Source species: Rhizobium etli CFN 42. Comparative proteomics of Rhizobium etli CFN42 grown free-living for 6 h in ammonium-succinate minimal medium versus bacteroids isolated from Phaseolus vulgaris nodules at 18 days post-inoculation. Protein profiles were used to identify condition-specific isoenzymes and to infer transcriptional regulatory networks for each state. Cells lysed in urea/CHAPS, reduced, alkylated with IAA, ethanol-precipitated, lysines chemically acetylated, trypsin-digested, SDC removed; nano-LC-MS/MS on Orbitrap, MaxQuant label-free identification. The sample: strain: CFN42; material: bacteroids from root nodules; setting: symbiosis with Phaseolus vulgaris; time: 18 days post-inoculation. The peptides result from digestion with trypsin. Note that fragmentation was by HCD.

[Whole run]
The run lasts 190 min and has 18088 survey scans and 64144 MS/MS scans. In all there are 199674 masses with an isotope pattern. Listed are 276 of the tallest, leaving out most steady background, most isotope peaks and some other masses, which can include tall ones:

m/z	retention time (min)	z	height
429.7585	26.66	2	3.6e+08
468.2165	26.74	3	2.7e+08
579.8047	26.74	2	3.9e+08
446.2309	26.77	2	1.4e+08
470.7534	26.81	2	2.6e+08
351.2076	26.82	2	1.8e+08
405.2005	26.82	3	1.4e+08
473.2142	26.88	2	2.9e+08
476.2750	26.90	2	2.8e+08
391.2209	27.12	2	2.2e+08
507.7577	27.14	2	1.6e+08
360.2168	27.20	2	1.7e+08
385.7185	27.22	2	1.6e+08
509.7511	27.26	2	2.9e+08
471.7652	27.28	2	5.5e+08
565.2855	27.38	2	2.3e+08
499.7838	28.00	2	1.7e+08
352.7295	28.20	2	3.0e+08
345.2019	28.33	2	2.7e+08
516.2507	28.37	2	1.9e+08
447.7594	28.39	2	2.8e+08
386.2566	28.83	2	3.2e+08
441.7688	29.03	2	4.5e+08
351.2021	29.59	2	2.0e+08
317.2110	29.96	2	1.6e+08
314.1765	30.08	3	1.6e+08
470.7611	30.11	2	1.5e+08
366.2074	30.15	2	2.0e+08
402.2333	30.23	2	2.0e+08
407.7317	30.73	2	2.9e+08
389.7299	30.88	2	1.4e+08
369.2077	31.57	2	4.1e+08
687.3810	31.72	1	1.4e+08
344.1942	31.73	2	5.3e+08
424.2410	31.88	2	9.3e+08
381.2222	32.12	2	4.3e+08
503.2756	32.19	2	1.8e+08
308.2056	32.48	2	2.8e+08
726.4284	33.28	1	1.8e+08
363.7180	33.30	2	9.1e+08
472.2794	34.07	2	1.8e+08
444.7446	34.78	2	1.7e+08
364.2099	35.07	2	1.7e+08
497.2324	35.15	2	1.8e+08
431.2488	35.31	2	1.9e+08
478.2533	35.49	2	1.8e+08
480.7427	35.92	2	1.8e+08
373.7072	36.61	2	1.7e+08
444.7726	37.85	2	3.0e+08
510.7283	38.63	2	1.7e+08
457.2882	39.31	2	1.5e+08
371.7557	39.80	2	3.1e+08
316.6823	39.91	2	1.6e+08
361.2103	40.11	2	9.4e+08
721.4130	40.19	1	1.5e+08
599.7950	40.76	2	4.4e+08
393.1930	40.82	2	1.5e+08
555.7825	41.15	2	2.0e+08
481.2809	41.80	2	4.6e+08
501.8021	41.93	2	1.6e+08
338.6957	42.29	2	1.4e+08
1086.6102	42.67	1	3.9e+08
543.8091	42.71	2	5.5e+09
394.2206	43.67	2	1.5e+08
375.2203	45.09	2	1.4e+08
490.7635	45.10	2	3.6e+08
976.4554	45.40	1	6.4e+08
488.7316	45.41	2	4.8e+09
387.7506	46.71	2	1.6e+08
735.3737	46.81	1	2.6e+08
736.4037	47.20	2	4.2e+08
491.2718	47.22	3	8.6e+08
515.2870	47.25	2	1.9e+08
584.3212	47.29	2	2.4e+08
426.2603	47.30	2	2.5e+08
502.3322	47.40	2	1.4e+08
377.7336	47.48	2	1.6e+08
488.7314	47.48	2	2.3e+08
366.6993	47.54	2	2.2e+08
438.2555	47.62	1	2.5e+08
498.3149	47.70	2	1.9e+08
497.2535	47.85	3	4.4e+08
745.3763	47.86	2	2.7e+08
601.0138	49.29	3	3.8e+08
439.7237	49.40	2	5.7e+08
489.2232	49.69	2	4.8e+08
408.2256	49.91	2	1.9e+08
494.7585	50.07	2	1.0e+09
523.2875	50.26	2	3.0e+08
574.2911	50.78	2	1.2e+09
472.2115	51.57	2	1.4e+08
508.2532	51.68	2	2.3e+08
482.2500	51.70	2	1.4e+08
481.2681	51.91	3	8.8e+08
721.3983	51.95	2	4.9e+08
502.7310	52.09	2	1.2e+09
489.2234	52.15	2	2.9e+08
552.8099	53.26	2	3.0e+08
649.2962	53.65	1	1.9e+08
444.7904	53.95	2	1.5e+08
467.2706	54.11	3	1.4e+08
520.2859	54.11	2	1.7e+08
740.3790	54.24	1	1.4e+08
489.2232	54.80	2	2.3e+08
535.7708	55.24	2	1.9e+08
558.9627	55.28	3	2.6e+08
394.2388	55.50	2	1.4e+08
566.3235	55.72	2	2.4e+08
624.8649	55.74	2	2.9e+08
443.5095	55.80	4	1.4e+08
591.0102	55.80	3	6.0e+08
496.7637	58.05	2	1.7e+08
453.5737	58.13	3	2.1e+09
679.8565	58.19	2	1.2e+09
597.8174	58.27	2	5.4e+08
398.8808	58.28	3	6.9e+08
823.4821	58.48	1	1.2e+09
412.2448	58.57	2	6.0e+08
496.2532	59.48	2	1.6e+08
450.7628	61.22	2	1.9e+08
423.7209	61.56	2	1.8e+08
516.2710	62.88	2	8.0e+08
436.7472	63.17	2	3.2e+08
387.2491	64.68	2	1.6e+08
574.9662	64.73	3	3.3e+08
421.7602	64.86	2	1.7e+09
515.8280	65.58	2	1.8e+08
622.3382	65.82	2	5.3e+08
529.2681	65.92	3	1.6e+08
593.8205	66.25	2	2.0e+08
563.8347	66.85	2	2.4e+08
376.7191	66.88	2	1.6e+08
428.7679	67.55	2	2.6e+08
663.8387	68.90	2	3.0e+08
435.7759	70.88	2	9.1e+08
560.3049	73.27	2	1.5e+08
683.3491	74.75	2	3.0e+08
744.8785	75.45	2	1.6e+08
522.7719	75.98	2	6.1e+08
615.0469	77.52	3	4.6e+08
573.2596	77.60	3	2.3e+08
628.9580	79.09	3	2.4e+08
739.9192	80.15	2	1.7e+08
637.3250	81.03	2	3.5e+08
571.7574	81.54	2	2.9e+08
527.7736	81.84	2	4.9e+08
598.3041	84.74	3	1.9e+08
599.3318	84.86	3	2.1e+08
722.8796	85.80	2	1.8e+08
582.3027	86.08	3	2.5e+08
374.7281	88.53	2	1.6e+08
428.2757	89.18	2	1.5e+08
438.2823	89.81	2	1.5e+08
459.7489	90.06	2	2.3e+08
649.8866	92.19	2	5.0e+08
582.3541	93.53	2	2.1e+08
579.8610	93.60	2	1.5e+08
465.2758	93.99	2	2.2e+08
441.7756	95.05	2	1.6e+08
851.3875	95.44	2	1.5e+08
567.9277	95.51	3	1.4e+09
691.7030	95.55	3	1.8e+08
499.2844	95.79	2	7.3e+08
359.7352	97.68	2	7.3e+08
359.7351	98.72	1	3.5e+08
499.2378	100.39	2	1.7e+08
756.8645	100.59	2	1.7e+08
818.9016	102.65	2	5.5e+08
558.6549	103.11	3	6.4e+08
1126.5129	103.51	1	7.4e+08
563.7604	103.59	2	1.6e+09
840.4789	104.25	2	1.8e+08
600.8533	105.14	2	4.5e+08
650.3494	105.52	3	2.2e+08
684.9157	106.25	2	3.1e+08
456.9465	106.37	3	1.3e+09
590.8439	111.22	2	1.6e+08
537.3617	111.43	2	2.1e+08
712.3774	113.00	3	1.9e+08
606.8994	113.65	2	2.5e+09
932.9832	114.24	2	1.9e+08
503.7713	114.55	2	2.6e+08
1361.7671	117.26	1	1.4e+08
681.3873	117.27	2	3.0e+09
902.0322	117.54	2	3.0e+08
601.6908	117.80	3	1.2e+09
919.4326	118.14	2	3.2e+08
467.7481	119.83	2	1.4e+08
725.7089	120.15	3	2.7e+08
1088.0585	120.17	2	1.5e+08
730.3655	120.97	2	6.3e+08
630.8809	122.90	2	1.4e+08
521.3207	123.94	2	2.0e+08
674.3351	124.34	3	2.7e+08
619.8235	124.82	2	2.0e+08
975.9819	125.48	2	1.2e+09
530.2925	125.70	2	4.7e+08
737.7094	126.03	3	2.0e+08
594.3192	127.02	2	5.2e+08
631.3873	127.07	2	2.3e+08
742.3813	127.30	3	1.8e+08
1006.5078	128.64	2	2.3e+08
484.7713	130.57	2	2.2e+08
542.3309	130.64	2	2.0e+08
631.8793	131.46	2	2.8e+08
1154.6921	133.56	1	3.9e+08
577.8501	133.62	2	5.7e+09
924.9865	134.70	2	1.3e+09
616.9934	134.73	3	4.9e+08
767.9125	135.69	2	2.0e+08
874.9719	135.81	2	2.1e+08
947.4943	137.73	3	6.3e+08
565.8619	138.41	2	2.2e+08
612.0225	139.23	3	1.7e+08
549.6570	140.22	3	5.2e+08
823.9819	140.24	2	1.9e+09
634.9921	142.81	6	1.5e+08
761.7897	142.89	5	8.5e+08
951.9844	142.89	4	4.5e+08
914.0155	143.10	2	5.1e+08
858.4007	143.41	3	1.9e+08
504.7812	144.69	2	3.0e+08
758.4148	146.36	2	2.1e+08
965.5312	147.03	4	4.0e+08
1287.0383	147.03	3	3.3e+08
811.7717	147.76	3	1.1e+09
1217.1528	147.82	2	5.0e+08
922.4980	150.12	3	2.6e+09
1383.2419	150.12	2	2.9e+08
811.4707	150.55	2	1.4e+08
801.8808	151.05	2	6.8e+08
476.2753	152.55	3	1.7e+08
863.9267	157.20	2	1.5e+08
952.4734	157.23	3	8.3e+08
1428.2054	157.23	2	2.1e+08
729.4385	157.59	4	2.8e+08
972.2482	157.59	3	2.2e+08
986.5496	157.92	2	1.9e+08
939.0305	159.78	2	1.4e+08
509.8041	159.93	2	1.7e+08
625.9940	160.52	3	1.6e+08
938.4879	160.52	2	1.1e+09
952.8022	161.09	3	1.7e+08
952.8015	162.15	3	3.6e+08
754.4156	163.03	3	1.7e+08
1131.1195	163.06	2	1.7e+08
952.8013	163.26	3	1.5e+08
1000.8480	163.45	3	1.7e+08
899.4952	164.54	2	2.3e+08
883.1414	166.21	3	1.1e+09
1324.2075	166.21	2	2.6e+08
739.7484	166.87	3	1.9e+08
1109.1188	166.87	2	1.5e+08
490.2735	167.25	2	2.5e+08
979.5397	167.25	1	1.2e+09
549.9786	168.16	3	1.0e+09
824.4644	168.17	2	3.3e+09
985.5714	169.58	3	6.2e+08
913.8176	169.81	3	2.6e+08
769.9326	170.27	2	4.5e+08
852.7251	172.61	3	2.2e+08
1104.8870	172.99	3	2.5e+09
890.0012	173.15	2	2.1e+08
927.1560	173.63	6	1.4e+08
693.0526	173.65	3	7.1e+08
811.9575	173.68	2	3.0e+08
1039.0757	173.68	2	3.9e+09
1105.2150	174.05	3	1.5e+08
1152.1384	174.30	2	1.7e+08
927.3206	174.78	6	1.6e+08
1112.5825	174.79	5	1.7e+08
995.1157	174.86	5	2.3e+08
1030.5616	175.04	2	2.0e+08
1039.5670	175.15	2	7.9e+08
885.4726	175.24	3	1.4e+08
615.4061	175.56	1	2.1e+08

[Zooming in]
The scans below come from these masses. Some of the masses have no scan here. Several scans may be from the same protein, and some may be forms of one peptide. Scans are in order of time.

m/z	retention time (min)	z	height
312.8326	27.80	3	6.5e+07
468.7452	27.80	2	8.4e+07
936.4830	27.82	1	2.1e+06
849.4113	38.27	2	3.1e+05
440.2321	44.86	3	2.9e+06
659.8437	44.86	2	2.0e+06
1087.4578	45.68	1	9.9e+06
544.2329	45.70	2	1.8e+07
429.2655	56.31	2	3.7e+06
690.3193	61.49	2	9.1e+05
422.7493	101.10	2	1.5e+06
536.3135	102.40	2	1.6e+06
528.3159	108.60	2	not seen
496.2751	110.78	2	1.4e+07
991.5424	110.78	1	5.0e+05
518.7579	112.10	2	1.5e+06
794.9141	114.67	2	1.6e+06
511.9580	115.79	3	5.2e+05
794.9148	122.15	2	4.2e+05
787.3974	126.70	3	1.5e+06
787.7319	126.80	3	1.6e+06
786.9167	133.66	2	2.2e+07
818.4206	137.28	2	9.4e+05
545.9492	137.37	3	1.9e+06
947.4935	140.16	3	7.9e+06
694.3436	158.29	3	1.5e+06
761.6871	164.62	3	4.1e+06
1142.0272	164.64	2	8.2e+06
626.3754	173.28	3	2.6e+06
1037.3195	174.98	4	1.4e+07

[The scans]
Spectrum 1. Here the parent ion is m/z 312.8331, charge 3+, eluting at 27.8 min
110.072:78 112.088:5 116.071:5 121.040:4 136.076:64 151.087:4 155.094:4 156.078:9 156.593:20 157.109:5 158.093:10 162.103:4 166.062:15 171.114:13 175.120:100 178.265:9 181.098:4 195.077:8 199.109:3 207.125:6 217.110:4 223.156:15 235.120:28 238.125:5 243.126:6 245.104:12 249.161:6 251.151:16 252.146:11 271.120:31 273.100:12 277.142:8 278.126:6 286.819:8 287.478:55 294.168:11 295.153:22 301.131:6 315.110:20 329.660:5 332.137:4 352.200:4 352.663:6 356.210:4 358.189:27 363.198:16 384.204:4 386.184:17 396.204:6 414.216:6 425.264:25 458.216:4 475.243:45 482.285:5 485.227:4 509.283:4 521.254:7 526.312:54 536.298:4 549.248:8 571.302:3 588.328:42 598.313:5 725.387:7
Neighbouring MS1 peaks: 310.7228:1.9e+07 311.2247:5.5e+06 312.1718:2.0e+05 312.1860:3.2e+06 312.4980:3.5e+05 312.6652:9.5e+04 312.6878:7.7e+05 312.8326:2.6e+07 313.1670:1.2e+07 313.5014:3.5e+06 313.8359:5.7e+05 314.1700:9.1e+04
Best match: NPHLYHR
P(correct): 99%
Other candidates: -
Assigned peaks:
| m/z | ion |
|---|---|
| 110.072 | Imm-H |
| 112.088 | Imm-R-NH3 |
| 136.076 | Imm-Y |
| 156.593 | y2++ |
| 157.109 | y1-H2O |
| 158.093 | y1-NH3 |
| 175.120 | y1 |
| 195.077 | b2-NH3 |
| 207.125 | int(PH-CO) |
| 223.156 | int(HL-CO) |
| 235.120 | int(PH) |
| 238.125 | y3++ |
| 251.151 | int(HL) |
| 294.168 | y2-H2O |
| 295.153 | y2-NH3 |
| 301.131 | int(YH) |
| 332.137 | b3-NH3 |
| 363.198 | y5++ |
| 414.216 | int(HLY) |
| 458.216 | y3-NH3 |
| 475.243 | y3 |
| 571.302 | y4-NH3 |
| 588.328 | y4 |
| 725.387 | y5 |

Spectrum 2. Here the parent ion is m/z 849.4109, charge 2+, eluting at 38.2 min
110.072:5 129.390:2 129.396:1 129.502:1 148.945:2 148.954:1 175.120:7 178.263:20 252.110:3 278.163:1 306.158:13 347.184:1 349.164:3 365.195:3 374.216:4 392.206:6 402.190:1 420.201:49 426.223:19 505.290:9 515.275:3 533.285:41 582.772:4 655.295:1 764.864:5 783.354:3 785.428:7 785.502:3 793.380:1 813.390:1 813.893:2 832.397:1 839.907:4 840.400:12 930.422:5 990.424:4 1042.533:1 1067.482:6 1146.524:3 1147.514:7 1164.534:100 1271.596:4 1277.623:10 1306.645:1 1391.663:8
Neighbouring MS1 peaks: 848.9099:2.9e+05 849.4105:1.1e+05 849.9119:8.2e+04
Best match: unknown

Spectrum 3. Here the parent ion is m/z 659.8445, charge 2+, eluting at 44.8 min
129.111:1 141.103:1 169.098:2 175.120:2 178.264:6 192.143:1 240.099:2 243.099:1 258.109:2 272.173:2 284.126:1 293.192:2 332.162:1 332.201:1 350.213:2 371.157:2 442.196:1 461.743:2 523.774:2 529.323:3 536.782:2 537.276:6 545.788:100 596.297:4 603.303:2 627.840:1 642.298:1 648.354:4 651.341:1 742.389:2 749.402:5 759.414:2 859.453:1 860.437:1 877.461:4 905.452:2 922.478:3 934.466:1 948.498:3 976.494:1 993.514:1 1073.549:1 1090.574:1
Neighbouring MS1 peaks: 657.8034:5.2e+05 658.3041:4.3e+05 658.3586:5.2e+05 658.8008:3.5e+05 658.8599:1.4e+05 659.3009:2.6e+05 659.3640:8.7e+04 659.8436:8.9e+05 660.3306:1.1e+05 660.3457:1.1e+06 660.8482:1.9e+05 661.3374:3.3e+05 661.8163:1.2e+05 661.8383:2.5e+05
Best match: LDPAYTETRPR
P(correct): 99%
Other candidates: -
Assigned peaks:
| m/z | ion |
|---|---|
| 141.103 | int(PA-CO) |
| 169.098 | int(PA) |
| 175.120 | y1 |
| 272.173 | y2 |
| 284.126 | int(DPA) |
| 332.162 | int(PAY) |
| 461.743 | y7++ |
| 529.323 | y4 |
| 536.782 | y9-H2O++ |
| 537.276 | y9-NH3++ |
| 545.788 | y9++ |
| 603.303 | y10++ |
| 742.389 | y6-NH3 |
| 759.414 | y6 |
| 905.452 | y7-NH3 |
| 922.478 | y7 |
| 976.494 | y8-NH3 |
| 993.514 | y8 |
| 1073.549 | y9-NH3 |
| 1090.574 | y9 |

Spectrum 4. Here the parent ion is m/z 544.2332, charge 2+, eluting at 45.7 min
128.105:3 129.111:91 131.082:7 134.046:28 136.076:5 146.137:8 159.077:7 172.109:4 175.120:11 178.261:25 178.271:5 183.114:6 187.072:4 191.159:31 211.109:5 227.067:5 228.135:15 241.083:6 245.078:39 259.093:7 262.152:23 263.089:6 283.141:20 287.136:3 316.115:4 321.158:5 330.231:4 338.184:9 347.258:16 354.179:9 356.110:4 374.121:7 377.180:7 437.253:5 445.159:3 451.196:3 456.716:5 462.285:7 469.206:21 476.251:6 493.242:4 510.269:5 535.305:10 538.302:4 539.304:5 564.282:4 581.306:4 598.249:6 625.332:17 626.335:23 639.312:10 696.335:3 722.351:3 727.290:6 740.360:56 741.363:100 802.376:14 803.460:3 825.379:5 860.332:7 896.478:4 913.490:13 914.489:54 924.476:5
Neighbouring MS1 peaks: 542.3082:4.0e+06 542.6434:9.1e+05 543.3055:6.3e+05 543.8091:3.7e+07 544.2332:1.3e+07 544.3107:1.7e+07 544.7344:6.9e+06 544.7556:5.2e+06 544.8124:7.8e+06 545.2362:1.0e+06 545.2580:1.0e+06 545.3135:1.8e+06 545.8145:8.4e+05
Best match: LNPGQADEED
P(correct): 99%
Other candidates: -
Assigned peaks:
| m/z | ion |
|---|---|
| 134.046 | y1 |
| 211.109 | b2-NH3 |
| 228.135 | b2 |
| 245.078 | y2-H2O |
| 263.089 | y2 |
| 374.121 | y3-H2O |
| 493.242 | b5-NH3 |
| 510.269 | b5 |
| 564.282 | b6-NH3 |
| 581.306 | b6 |
| 696.335 | b7 |
| 825.379 | b8 |
| 860.332 | y8 |

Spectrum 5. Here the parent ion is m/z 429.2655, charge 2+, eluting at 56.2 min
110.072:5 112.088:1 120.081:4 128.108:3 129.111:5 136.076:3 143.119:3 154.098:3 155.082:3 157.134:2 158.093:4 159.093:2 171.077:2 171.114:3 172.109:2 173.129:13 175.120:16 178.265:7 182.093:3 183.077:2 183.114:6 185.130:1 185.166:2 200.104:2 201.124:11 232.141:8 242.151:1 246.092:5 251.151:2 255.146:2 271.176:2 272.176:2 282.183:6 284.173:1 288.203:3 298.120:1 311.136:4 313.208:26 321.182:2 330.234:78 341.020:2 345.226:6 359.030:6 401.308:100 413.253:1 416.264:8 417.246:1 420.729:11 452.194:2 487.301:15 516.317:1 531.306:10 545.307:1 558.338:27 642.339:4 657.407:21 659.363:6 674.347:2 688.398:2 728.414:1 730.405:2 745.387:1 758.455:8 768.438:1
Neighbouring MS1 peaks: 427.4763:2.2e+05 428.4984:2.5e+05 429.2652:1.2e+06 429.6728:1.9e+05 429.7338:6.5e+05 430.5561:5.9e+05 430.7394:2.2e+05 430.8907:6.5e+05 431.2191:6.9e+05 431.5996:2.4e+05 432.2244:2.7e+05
Best match: VTVAAGALR
P(correct): 99%
Other candidates: -
Assigned peaks:
| m/z | ion |
|---|---|
| 112.088 | Imm-R-NH3 |
| 158.093 | y1-NH3 |
| 173.129 | a2 |
| 175.120 | y1 |
| 183.114 | b2-H2O |
| 200.104 | int(AAG) |
| 201.124 | b2 |
| 242.151 | int(VAA) |
| 271.176 | y2-NH3 |
| 282.183 | b3-H2O |
| 288.203 | y2 |
| 416.264 | y4 |
| 487.301 | y5 |
| 558.338 | y6 |
| 657.407 | y7 |
| 758.455 | y8 |

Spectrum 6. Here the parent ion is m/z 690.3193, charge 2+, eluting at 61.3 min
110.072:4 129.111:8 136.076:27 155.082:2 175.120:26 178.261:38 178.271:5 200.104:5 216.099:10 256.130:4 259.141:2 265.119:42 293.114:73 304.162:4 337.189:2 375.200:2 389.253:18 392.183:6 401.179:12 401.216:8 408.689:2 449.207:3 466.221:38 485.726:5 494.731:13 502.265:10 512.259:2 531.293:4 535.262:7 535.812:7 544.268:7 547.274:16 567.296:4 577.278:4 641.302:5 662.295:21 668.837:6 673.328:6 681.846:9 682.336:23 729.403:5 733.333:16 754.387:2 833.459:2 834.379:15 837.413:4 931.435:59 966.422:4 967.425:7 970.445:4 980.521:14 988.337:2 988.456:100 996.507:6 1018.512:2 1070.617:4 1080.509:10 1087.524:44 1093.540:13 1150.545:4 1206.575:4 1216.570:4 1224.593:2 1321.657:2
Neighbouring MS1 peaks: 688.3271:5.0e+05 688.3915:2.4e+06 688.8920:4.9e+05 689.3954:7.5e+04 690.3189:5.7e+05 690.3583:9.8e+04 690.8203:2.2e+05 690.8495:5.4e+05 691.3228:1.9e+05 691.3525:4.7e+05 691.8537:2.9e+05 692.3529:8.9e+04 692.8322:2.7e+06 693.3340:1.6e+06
Best match: YEVGPTAC(cam)TPER
P(correct): 99%
Other candidates: -
Assigned peaks:
| m/z | ion |
|---|---|
| 136.076 | Imm-Y |
| 155.082 | int(GP) |
| 175.120 | y1 |
| 256.130 | int(GPT) |
| 265.119 | a2 |
| 293.114 | b2 |
| 304.162 | y2 |
| 392.183 | b3 |
| 401.216 | y3 |
| 408.689 | y7-H2O++ |
| 449.207 | b4 |
| 466.221 | y8++ |
| 485.726 | y9-H2O++ |
| 494.731 | y9++ |
| 502.265 | y4 |
| 535.262 | y10-H2O++ |
| 544.268 | y10++ |
| 662.295 | y5 |
| 733.333 | y6 |
| 834.379 | y7 |
| 931.435 | y8 |
| 970.445 | y9-H2O |
| 988.456 | y9 |
| 1087.524 | y10 |
| 1216.570 | y11 |

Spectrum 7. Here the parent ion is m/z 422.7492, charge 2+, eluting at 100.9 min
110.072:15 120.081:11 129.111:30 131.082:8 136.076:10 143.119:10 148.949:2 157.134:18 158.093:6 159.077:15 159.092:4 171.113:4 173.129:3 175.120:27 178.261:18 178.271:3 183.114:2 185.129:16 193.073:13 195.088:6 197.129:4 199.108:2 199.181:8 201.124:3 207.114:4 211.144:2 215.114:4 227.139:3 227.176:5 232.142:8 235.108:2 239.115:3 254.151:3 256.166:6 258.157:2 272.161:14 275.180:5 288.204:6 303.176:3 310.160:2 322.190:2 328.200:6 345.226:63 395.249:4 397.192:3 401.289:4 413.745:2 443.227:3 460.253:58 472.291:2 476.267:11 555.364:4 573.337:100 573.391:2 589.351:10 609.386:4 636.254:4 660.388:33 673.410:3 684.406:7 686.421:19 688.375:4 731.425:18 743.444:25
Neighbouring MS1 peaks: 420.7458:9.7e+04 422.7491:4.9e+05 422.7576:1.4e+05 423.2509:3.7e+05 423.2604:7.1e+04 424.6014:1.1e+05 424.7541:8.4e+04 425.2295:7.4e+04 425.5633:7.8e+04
Best match: TGILDLGR
P(correct): 99%
Other candidates: -
Assigned peaks:
| m/z | ion |
|---|---|
| 131.082 | a2 |
| 143.119 | int(GI-CO) |
| 158.093 | y1-NH3 |
| 159.077 | b2 |
| 171.113 | int(GI) |
| 175.120 | y1 |
| 199.181 | int(IL-CO) |
| 215.114 | y2-NH3 |
| 227.176 | int(IL) |
| 232.142 | y2 |
| 254.151 | b3-H2O |
| 272.161 | b3 |
| 328.200 | y3-NH3 |
| 345.226 | y3 |
| 413.745 | prec-H2O++ |
| 443.227 | y4-NH3 |
| 460.253 | y4 |
| 573.337 | y5 |
| 686.421 | y6 |
| 743.444 | y7 |

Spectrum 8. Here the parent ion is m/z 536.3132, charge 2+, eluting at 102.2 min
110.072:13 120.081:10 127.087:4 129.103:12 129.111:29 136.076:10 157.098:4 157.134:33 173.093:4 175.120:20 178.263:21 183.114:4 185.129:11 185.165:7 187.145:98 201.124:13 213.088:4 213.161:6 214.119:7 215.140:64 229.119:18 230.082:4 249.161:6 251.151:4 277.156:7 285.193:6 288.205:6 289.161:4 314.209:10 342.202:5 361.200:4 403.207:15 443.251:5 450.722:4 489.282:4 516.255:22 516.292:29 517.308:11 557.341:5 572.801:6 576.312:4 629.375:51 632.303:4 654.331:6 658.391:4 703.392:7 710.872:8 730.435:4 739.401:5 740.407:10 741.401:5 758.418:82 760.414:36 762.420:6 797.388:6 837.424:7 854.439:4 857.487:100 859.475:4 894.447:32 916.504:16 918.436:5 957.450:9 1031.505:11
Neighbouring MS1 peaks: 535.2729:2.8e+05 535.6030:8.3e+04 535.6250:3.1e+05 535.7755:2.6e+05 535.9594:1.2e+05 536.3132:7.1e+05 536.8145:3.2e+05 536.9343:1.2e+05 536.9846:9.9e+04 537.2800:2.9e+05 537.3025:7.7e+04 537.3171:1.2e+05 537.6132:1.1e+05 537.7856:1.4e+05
Best match: TLVELINNR
P(correct): 99%
Other candidates: -
Assigned peaks:
| m/z | ion |
|---|---|
| 175.120 | y1 |
| 185.165 | int(LV-CO) |
| 187.145 | a2 |
| 201.124 | int(VE-CO) |
| 213.161 | int(LV) |
| 215.140 | b2 |
| 229.119 | int(VE) |
| 289.161 | y2 |
| 314.209 | b3 |
| 342.202 | int(LVE) |
| 403.207 | y3 |
| 443.251 | b4 |
| 516.292 | y4 |
| 629.375 | y5 |
| 740.407 | y6-H2O |
| 758.418 | y6 |
| 857.487 | y7 |

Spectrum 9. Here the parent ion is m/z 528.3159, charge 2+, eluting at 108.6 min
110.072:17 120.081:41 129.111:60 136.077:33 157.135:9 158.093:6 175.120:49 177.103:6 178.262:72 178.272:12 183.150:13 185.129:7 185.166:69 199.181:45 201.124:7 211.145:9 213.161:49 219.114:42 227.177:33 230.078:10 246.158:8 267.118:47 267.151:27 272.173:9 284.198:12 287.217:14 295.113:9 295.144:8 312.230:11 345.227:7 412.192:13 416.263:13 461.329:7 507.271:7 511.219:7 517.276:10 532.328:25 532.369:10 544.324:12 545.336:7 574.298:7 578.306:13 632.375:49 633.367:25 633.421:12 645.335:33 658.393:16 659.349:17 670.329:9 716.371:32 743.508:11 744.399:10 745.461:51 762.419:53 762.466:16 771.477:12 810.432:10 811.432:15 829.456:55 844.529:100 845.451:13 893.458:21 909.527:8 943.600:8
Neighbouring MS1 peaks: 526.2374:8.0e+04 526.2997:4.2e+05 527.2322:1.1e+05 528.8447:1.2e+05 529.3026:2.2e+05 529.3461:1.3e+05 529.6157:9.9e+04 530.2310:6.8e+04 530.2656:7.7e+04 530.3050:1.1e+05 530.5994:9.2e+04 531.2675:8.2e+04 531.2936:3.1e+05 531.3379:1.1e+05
Best match: LILAGALGGDR
P(correct): 99%
Other candidates: -
Assigned peaks:
| m/z | ion |
|---|---|
| 158.093 | y1-NH3 |
| 175.120 | y1 |
| 199.181 | a2 |
| 227.177 | b2 |
| 517.276 | y5 |
| 645.335 | y7 |
| 716.371 | y8 |
| 829.456 | y9 |

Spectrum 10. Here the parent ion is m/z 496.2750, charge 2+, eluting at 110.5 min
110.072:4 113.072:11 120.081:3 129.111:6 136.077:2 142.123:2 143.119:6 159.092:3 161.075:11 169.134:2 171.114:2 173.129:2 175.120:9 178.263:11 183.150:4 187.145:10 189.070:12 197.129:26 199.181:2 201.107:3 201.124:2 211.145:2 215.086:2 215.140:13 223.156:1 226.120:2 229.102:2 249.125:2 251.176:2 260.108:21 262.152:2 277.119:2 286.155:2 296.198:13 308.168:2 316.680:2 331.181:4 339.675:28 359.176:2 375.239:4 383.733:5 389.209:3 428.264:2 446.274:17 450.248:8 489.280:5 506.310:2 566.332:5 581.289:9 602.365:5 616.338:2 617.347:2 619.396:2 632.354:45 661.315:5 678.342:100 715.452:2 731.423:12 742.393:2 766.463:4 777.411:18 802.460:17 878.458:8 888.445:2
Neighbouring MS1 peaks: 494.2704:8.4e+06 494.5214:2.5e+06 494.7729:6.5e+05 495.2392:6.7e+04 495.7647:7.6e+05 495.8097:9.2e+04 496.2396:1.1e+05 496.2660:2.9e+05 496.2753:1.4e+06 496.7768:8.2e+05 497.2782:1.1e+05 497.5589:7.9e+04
Best match: LTVPMFQR
P(correct): 99%
Other candidates: -
Assigned peaks:
| m/z | ion |
|---|---|
| 120.081 | Imm-F |
| 173.129 | int(TV-CO) |
| 175.120 | y1 |
| 187.145 | a2 |
| 197.129 | b2-H2O |
| 201.107 | int(PM-CO) |
| 201.124 | int(TV) |
| 215.140 | b2 |
| 229.102 | int(PM) |
| 286.155 | y2-NH3 |
| 296.198 | b3-H2O |
| 339.675 | y5++ |
| 389.209 | y6++ |
| 450.248 | y3 |
| 581.289 | y4 |
| 661.315 | y5-NH3 |
| 678.342 | y5 |
| 777.411 | y6 |
| 878.458 | y7 |
Likely also present: GMAVWALSR, charge 2, m/z 495.77; its peaks: b2 189.070, b3 260.108, y2 262.152, b4 359.176, y3 375.239, y4 446.274, y5 632.354, y6 731.423, y7 802.460

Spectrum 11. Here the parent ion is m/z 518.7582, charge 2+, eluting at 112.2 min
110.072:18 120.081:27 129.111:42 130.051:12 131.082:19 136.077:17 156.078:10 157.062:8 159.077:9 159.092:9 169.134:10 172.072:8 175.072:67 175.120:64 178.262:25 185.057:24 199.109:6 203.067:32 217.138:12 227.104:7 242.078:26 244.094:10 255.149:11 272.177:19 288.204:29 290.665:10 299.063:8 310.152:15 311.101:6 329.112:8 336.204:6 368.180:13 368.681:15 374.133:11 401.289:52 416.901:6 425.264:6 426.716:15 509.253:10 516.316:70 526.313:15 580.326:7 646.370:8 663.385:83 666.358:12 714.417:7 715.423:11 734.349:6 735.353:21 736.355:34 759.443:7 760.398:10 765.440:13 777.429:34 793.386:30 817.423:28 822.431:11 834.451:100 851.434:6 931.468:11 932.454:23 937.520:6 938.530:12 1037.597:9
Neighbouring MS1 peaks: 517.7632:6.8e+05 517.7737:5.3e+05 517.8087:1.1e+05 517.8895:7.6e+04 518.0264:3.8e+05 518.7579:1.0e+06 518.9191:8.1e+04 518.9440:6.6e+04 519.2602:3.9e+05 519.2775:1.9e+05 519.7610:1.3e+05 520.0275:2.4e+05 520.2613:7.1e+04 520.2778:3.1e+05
Best match: DSGNFDLLR
P(correct): 99%
Other candidates: -
Assigned peaks:
| m/z | ion |
|---|---|
| 120.081 | Imm-F |
| 172.072 | int(GN) |
| 175.072 | a2 |
| 175.120 | y1 |
| 185.057 | b2-H2O |
| 203.067 | b2 |
| 242.078 | b3-H2O |
| 288.204 | y2 |
| 374.133 | b4 |
| 401.289 | y3 |
| 516.316 | y4 |
| 663.385 | y5 |
| 760.398 | y6-NH3 |
| 777.429 | y6 |
| 817.423 | y7-NH3 |
| 834.451 | y7 |

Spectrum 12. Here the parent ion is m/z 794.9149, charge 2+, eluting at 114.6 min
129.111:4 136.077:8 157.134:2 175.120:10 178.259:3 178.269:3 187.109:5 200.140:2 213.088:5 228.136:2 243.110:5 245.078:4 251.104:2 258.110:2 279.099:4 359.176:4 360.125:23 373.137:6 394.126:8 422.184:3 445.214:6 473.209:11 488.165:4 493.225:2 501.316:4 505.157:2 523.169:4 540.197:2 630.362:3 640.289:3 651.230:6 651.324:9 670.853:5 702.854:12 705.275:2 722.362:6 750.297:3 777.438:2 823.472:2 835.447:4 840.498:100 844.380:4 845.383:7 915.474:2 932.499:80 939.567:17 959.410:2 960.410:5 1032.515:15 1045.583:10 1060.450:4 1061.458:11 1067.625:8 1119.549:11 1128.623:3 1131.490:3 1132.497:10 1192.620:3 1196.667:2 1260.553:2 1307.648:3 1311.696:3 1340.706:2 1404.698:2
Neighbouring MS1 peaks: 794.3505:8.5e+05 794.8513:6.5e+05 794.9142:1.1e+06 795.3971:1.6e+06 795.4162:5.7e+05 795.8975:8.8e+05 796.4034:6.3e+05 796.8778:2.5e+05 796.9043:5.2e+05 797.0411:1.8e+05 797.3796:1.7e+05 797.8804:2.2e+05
Best match: LAPDM(ox)LPLAGQYQR
P(correct): 99%
Other candidates: -
Assigned peaks:
| m/z | ion |
|---|---|
| 136.077 | Imm-Y |
| 157.134 | a2 |
| 175.120 | y1 |
| 360.125 | int(PDM(ox)) |
| 473.209 | int(PDM(ox)L) |
| 651.324 | y5 |
| 670.853 | y12-CH4SO++ |
| 702.854 | y12++ |
| 722.362 | y6 |
| 835.447 | y7 |
| 915.474 | y8-NH3 |
| 932.499 | y8 |
| 1045.583 | y9 |
| 1128.623 | y10-CH4SO |
| 1192.620 | y10 |
| 1307.648 | y11 |
| 1340.706 | y12-CH4SO |
| 1404.698 | y12 |
Likely also present: YDDEQVPIEQVVR, charge 2, m/z 795.40; its peaks: b2 279.099, b3 394.126, y4 501.316, b4 523.169, y5 630.362, b5 651.230, b6 750.297, y7 840.498, y8 939.567, y9 1067.625, y10 1196.667, y11 1311.696

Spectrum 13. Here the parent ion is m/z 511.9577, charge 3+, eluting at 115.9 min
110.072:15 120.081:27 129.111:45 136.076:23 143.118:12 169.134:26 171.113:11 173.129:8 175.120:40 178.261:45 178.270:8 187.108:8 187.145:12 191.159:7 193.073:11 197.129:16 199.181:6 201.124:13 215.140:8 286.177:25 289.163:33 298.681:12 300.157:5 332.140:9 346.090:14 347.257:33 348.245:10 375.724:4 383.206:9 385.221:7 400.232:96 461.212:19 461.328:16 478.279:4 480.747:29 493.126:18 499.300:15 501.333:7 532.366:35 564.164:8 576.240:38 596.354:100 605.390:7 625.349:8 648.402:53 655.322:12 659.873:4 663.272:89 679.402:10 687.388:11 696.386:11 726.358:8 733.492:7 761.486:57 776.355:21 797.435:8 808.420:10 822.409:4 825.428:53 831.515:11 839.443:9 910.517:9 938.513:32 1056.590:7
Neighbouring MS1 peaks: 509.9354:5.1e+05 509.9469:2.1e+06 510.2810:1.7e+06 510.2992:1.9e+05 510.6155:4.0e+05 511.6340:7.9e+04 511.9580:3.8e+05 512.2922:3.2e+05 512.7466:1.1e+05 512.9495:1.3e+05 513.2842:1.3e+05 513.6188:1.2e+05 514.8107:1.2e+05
Best match: VALGHFAELPVPQR
P(correct): 99%
Other candidates: -
Assigned peaks:
| m/z | ion |
|---|---|
| 110.072 | Imm-H |
| 120.081 | Imm-F |
| 143.118 | a2 |
| 171.113 | b2 |
| 175.120 | y1 |
| 298.681 | y5++ |
| 383.206 | y3-NH3 |
| 400.232 | y3 |
| 478.279 | b5 |
| 499.300 | y4 |
| 596.354 | y5 |
| 625.349 | b6 |
| 696.386 | b7 |
| 797.435 | a8 |
| 825.428 | b8 |
| 910.517 | a9 |
| 938.513 | b9 |
| 1056.590 | y9 |

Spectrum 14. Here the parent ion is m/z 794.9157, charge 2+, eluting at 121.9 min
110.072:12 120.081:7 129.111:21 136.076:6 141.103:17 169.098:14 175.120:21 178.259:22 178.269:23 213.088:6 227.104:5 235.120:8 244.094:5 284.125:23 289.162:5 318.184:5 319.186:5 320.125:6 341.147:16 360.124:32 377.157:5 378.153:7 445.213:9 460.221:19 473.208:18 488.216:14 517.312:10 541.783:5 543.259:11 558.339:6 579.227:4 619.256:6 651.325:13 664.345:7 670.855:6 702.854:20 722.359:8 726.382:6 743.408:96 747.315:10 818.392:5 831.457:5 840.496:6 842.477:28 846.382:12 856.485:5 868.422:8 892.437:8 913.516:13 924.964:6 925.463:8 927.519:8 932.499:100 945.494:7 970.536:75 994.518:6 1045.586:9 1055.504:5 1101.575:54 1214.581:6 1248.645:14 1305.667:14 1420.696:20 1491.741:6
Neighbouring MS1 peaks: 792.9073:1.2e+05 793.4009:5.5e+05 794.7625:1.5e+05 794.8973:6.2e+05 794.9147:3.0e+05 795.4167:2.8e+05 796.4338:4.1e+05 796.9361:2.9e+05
Same precursor as scan 12, but 7 min later. The peaks in common include scan 12's y1, y5, y6, y8, y9 and y12++.
Best match: LAPDM(ox)LPLAGQYQR
P(correct): 90%
Other candidates: -
Assigned peaks:
| m/z | ion |
|---|---|
| 136.076 | Imm-Y |
| 175.120 | y1 |
| 651.325 | y5 |
| 670.855 | y12-CH4SO++ |
| 702.854 | y12++ |
| 722.359 | y6 |
| 932.499 | y8 |
| 1045.586 | y9 |

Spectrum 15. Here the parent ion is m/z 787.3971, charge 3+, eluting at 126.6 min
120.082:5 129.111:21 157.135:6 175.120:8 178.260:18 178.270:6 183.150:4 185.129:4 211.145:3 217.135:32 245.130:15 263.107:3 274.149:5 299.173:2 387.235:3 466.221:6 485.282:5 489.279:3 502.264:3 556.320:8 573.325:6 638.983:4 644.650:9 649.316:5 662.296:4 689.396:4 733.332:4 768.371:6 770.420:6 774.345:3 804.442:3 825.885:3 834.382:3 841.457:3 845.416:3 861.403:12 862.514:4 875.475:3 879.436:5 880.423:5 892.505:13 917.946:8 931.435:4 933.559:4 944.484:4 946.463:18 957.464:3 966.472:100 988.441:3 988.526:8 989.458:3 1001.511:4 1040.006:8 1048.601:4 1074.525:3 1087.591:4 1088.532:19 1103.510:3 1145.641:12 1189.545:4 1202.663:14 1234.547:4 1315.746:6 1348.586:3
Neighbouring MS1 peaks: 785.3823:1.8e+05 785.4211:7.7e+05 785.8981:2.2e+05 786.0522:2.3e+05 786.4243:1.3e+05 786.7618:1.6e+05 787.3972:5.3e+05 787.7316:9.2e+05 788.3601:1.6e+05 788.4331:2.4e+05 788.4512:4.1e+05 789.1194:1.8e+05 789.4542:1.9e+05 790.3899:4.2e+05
Compared with scan 6, this peptide measures about 980.55 Da heavier. Recurring here: scan 6's y1, y4, y5, y6, y7, y8 and y8++.
Best match: LAPFPIADRYEVGPTAC(cam)TPER
P(correct): 99%
Other candidates: -
Assigned peaks:
| m/z | ion |
|---|---|
| 120.082 | Imm-F |
| 157.135 | a2 |
| 175.120 | y1 |
| 183.150 | int(PI-CO) |
| 185.129 | b2 |
| 211.145 | int(PI) |
| 217.135 | int(PF-CO) |
| 245.130 | int(PF) |
| 466.221 | y8++ |
| 502.264 | y4 |
| 662.296 | y5 |
| 733.332 | y6 |
| 768.371 | y13++ |
| 825.885 | y14++ |
| 834.382 | y7 |
| 861.403 | y15++ |
| 917.946 | y16++ |
| 931.435 | y8 |
| 957.464 | y17-H2O++ |
| 966.472 | y17++ |
| 1040.006 | y18++ |
| 1088.532 | y19++ |

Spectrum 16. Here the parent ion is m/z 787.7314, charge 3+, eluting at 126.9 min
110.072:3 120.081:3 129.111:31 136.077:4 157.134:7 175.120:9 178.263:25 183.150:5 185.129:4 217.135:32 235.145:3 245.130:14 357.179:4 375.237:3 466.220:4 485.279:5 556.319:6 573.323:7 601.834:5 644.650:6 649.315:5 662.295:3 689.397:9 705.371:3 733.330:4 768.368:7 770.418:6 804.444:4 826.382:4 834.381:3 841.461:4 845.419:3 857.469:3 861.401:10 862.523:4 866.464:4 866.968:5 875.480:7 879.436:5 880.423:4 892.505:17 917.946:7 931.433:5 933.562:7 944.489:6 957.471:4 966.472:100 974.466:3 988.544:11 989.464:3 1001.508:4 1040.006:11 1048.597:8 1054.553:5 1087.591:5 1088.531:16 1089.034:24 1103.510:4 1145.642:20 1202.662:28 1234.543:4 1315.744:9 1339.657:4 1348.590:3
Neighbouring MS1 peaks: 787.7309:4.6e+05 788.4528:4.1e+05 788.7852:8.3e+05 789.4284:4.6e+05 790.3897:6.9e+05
Best match: LAPFPIADRYEVGPTAC(cam)TPER with an M+1 precursor
P(correct): 99%
Other candidates: -
Assigned peaks:
| m/z | ion |
|---|---|
| 120.081 | Imm-F |
| 136.077 | Imm-Y |
| 157.134 | a2 |
| 175.120 | y1 |
| 185.129 | b2 |
| 466.220 | y8++ |
| 662.295 | y5 |
| 733.330 | y6 |
| 768.368 | y13++ |
| 834.381 | y7 |
| 861.401 | y15++ |
| 917.946 | y16++ |
| 931.433 | y8 |
| 957.471 | y17-H2O++ |
| 966.472 | y17++ |
| 1040.006 | y18++ |
| 1088.531 | y19++ |
| 1089.034 | y19++ isotope |

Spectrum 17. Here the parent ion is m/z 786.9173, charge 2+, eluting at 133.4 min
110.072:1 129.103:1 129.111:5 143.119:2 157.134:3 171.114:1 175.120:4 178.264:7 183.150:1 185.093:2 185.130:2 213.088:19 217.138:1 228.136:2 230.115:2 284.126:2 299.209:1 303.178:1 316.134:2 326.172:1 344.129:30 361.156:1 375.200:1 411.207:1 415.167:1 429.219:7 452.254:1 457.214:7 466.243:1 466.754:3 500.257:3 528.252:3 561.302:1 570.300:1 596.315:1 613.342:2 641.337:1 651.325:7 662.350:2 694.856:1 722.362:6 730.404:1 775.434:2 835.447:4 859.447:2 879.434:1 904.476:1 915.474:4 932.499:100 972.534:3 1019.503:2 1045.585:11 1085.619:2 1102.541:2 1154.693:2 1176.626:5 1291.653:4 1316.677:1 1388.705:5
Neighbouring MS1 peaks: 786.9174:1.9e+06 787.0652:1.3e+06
Compared with scan 12, this peptide measures about 16.00 Da lighter. Recurring here: scan 12's y1, y5, y6, y7, y8 and y9. Shifted by that mass, divided by the ion's charge: that scan's y10 to 1176.626, y11 to 1291.653, y12 to 1388.705, y12++ to 694.856.
Best match: LAPDMLPLAGQYQR
P(correct): 99%
Other candidates: -
Assigned peaks:
| m/z | ion |
|---|---|
| 157.134 | a2 |
| 175.120 | y1 |
| 185.093 | int(PD-CO) |
| 185.130 | b2 |
| 213.088 | int(PD) |
| 284.126 | int(APD) |
| 303.178 | y2 |
| 344.129 | int(PDM) |
| 415.167 | int(APDM) |
| 457.214 | int(PDML) |
| 466.243 | y3 |
| 466.754 | y8++ |
| 500.257 | a5 |
| 528.252 | b5 |
| 613.342 | a6 |
| 641.337 | b6 |
| 651.325 | y5 |
| 694.856 | y12++ |
| 722.362 | y6 |
| 835.447 | y7 |
| 915.474 | y8-NH3 |
| 932.499 | y8 |
| 1045.585 | y9 |
| 1176.626 | y10 |
| 1291.653 | y11 |
| 1388.705 | y12 |

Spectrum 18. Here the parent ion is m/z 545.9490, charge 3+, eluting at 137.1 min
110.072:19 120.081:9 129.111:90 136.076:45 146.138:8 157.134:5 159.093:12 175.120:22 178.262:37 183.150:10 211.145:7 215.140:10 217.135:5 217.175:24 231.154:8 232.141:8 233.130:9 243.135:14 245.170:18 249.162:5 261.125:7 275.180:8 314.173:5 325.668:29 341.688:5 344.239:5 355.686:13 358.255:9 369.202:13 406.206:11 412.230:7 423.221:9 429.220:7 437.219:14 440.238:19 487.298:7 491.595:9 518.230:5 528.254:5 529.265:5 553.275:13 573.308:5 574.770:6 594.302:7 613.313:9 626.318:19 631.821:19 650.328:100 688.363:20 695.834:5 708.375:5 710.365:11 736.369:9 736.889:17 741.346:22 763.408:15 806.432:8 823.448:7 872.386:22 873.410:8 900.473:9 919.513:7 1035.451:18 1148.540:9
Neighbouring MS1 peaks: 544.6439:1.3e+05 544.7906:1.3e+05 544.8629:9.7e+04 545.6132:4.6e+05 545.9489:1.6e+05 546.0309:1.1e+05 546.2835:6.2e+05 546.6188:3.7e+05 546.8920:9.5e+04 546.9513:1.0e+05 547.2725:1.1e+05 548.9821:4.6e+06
Best match: YPLTNFHLPFGSSR
P(correct): 99%
Other candidates: -
Assigned peaks:
| m/z | ion |
|---|---|
| 110.072 | Imm-H |
| 120.081 | Imm-F |
| 136.076 | Imm-Y |
| 175.120 | y1 |
| 183.150 | int(PL-CO) |
| 211.145 | int(PL) |
| 215.140 | int(LT) |
| 233.130 | a2 |
| 261.125 | b2 |
| 325.668 | y6++ |
| 406.206 | y4 |
| 437.219 | b7++ |
| 491.595 | y13+++ |
| 553.275 | y5 |
| 573.308 | int(PLTNF) |
| 631.821 | y11++ |
| 650.328 | y6 |
| 688.363 | y12++ |
| 708.375 | a6 |
| 710.365 | int(PLTNFH) |
| 736.369 | b6 |
| 736.889 | y13++ |
| 763.408 | y7 |
| 900.473 | y8 |

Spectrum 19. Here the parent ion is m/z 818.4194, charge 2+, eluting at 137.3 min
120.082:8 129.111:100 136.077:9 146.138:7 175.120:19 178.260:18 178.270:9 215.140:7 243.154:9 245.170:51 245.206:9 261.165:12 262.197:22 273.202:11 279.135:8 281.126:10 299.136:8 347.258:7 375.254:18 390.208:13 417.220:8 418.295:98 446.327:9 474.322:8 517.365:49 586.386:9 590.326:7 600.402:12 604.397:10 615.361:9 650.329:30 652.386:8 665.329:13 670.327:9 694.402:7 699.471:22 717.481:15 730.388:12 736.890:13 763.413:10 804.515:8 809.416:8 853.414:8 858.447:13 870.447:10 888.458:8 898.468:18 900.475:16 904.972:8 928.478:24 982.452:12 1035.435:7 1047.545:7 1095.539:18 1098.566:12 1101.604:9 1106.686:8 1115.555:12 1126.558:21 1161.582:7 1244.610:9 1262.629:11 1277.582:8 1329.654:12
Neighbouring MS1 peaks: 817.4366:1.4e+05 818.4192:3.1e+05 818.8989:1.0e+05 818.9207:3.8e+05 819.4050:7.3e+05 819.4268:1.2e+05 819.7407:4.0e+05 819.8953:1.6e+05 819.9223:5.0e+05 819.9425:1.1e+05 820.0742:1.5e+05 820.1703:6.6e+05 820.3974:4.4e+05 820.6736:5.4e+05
Same neutral mass as scan 18, at another charge and at about the same time. Shared peaks include that scan's y1, y6, y7, y8 and y13++.
Best match: YPLTNFHLPFGSSR
P(correct): 90%
Other candidates: -
Assigned peaks:
| m/z | ion |
|---|---|
| 120.082 | Imm-F |
| 136.077 | Imm-Y |
| 175.120 | y1 |
| 650.329 | y6 |
| 736.890 | y13++ |
| 763.413 | y7 |
| 809.416 | prec-H2O++ |
| 900.475 | y8 |
| 1047.545 | y9 |
| 1161.582 | y10 |
| 1262.629 | y11 |

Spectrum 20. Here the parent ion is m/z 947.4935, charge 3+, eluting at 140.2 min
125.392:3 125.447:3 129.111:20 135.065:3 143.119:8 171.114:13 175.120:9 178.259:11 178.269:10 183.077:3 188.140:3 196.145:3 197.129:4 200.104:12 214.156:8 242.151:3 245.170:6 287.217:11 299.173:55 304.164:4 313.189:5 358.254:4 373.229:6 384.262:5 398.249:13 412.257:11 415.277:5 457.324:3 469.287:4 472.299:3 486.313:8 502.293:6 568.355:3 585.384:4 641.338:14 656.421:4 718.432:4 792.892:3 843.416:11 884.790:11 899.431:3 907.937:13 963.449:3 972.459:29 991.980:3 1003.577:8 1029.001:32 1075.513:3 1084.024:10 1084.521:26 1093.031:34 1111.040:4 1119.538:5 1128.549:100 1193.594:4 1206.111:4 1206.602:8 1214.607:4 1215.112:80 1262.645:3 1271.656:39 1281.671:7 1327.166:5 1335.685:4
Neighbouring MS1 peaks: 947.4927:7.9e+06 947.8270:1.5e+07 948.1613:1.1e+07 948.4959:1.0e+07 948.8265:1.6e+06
Best match: no reliable match

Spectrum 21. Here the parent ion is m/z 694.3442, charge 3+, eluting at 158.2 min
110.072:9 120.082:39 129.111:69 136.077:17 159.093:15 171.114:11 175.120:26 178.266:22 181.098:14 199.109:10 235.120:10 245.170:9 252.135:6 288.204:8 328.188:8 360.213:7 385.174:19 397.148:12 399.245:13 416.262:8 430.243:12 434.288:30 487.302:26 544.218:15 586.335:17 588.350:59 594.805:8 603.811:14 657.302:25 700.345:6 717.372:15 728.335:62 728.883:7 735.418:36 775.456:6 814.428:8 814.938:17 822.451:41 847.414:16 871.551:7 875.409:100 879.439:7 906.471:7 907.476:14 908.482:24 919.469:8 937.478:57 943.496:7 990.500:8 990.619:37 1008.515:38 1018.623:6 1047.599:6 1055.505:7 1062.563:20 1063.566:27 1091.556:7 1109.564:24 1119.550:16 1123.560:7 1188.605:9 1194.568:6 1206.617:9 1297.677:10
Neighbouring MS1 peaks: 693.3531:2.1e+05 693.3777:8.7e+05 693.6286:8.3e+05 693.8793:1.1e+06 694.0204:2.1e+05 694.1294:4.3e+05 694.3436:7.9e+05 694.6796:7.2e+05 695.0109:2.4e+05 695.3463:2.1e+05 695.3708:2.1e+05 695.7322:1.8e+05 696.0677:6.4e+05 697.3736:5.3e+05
Best match: DSGHFLAFPTADSFTAQIR
P(correct): 99%
Other candidates: -
Assigned peaks:
| m/z | ion |
|---|---|
| 110.072 | Imm-H |
| 120.082 | Imm-F |
| 171.114 | int(PT-CO) |
| 175.120 | y1 |
| 181.098 | int(PT-H2O) |
| 199.109 | int(PT) |
| 288.204 | y2 |
| 385.174 | int(PTAD) |
| 397.148 | b4 |
| 416.262 | y3 |
| 487.302 | y4 |
| 544.218 | b5 |
| 588.350 | y5 |
| 594.805 | y11-H2O++ |
| 603.811 | y11++ |
| 657.302 | b6 |
| 700.345 | a7 |
| 728.335 | b7 |
| 735.418 | y6 |
| 822.451 | y7 |
| 847.414 | a8 |
| 875.409 | b8 |
| 919.469 | y8-H2O |
| 937.478 | y8 |
| 990.500 | y9-H2O |
| 1008.515 | y9 |
| 1055.505 | b10-H2O |
| 1091.556 | y10-H2O |
| 1109.564 | y10 |
| 1188.605 | y11-H2O |
| 1206.617 | y11 |

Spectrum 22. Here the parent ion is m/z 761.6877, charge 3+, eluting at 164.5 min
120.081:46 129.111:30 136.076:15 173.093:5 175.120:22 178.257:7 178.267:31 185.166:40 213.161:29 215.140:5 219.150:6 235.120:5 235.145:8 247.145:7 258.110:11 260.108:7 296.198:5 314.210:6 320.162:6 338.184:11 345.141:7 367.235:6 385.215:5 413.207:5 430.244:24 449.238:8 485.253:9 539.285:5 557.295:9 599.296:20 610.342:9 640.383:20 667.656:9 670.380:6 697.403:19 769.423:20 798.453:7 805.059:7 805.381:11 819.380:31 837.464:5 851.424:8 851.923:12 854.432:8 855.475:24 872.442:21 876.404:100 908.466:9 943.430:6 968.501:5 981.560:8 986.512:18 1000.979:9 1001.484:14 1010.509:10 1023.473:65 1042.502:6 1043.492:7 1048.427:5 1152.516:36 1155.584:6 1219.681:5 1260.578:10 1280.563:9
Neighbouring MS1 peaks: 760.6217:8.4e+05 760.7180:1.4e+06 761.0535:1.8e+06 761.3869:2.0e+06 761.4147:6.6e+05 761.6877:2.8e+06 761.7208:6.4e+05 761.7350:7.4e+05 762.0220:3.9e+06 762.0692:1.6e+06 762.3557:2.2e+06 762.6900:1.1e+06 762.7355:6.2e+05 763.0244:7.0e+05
Best match: IVTAGDLSDMQEFGGYNFYR
P(correct): 99%
Other candidates: -
Assigned peaks:
| m/z | ion |
|---|---|
| 120.081 | Imm-F |
| 136.076 | Imm-Y |
| 173.093 | int(TA) |
| 175.120 | y1 |
| 185.166 | a2 |
| 213.161 | b2 |
| 258.110 | int(QE) |
| 260.108 | int(MQ) |
| 296.198 | b3-H2O |
| 314.210 | b3 |
| 338.184 | y2 |
| 345.141 | int(TAGD) |
| 367.235 | b4-H2O |
| 485.253 | y3 |
| 539.285 | b6-H2O |
| 557.295 | b6 |
| 599.296 | y4 |
| 670.380 | b7 |
| 819.380 | y6 |
| 854.432 | b9-H2O |
| 872.442 | b9 |
| 876.404 | y7 |
| 1023.473 | y8 |
| 1152.516 | y9 |
| 1260.578 | b12 |

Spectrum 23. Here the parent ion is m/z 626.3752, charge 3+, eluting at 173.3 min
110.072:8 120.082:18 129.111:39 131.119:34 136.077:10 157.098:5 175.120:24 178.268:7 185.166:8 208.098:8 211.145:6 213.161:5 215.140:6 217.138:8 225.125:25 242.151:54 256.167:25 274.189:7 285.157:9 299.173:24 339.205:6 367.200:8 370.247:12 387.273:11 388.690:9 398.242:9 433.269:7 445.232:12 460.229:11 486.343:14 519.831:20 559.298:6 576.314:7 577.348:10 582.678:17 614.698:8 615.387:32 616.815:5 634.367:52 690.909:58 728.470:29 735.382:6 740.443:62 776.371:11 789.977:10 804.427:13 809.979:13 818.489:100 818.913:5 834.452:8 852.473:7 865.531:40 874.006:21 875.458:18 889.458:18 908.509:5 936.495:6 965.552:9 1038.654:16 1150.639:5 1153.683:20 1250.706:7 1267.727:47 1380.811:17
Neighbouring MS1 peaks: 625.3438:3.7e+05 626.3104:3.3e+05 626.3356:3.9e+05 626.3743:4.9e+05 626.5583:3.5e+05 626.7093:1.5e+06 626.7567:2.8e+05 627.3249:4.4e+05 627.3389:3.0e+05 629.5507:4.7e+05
Best match: no peptide assigned

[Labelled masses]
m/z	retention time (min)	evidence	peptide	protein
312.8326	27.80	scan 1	NPHLYHR	ihfB
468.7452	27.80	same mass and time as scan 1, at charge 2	NPHLYHR	ihfB
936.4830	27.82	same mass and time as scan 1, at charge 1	NPHLYHR	ihfB
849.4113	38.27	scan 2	no label	-
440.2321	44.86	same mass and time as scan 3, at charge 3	LDPAYTETRPR	Endonuclease/exonuclease/phosphatase protein (Q2K0M5)
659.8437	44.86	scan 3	LDPAYTETRPR	Endonuclease/exonuclease/phosphatase protein (Q2K0M5)
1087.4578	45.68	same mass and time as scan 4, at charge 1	LNPGQADEED	ihfB
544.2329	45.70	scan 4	LNPGQADEED	ihfB
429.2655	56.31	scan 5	VTVAAGALR	Hypothetical conserved protein (Q2K0X9)
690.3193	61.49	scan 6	YEVGPTAC(cam)TPER	Hypothetical conserved protein (Q2K0X9)
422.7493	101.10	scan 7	TGILDLGR	Endonuclease/exonuclease/phosphatase protein (Q2K0M5)
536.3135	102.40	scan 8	TLVELINNR	Endonuclease/exonuclease/phosphatase protein (Q2K0M5)
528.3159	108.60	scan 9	LILAGALGGDR	Thiamine diphosphokinase (Q2K312)
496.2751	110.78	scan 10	LTVPMFQR	Hypothetical conserved protein (Q2K355)
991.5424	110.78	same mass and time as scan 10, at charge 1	LTVPMFQR	Hypothetical conserved protein (Q2K355)
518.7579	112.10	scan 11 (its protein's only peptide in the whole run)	DSGNFDLLR	lpxf (rests on one peptide)
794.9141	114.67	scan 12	LAPDM(ox)LPLAGQYQR	Hypothetical conserved protein (Q2K355)
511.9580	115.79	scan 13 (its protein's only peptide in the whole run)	VALGHFAELPVPQR	Probable RNA polymerase sigma factor protein, ECF family (Q2KB61) (rests on one peptide)
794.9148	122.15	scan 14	LAPDM(ox)LPLAGQYQR	Hypothetical conserved protein (Q2K355)
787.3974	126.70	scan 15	LAPFPIADRYEVGPTAC(cam)TPER	Hypothetical conserved protein (Q2K0X9)
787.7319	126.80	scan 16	LAPFPIADRYEVGPTAC(cam)TPER with an M+1 precursor	Hypothetical conserved protein (Q2K0X9)
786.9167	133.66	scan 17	LAPDMLPLAGQYQR	Hypothetical conserved protein (Q2K355)
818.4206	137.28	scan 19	YPLTNFHLPFGSSR	Thiamine diphosphokinase (Q2K312)
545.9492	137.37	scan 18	YPLTNFHLPFGSSR	Thiamine diphosphokinase (Q2K312)
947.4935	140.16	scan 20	no label	-
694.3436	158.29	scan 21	DSGHFLAFPTADSFTAQIR	Hypothetical conserved protein (Q2K0X9)
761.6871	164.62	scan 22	IVTAGDLSDMQEFGGYNFYR	Hypothetical conserved protein (Q2KAC8)
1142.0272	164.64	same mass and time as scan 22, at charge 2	IVTAGDLSDMQEFGGYNFYR	Hypothetical conserved protein (Q2KAC8)
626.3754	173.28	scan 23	no label	-
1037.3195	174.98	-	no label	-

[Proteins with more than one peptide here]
- Scans 1 and 4: 2 peptides of Integration host factor subunit beta (ihfB, Q2KD65). These scans cover residues 14-20 and 90-99 of its 99 residues.
- Scans 3, 7 and 8: 3 peptides of Endonuclease/exonuclease/phosphatase protein (RHE_PE00234, Q2K0M5). These scans cover residues 23-33, 84-91 and 173-181 of its 271 residues.
- Scans 5, 6, 15, 16 and 21: 4 peptides of Hypothetical conserved protein (RHE_PE00339, Q2K0X9). These scans cover residues 45-63, 127-135 and 150-170 of its 194 residues.
- Scans 9, 18 and 19: 2 peptides of Thiamine diphosphokinase (RHE_CH04030, Q2K312). These scans cover residues 96-106 and 172-185 of its 216 residues.
- Scans 10, 12, 14 and 17: 2 peptides of Hypothetical conserved protein (RHE_CH03987, Q2K355). These scans cover residues 8-15 and 46-59 of its 165 residues.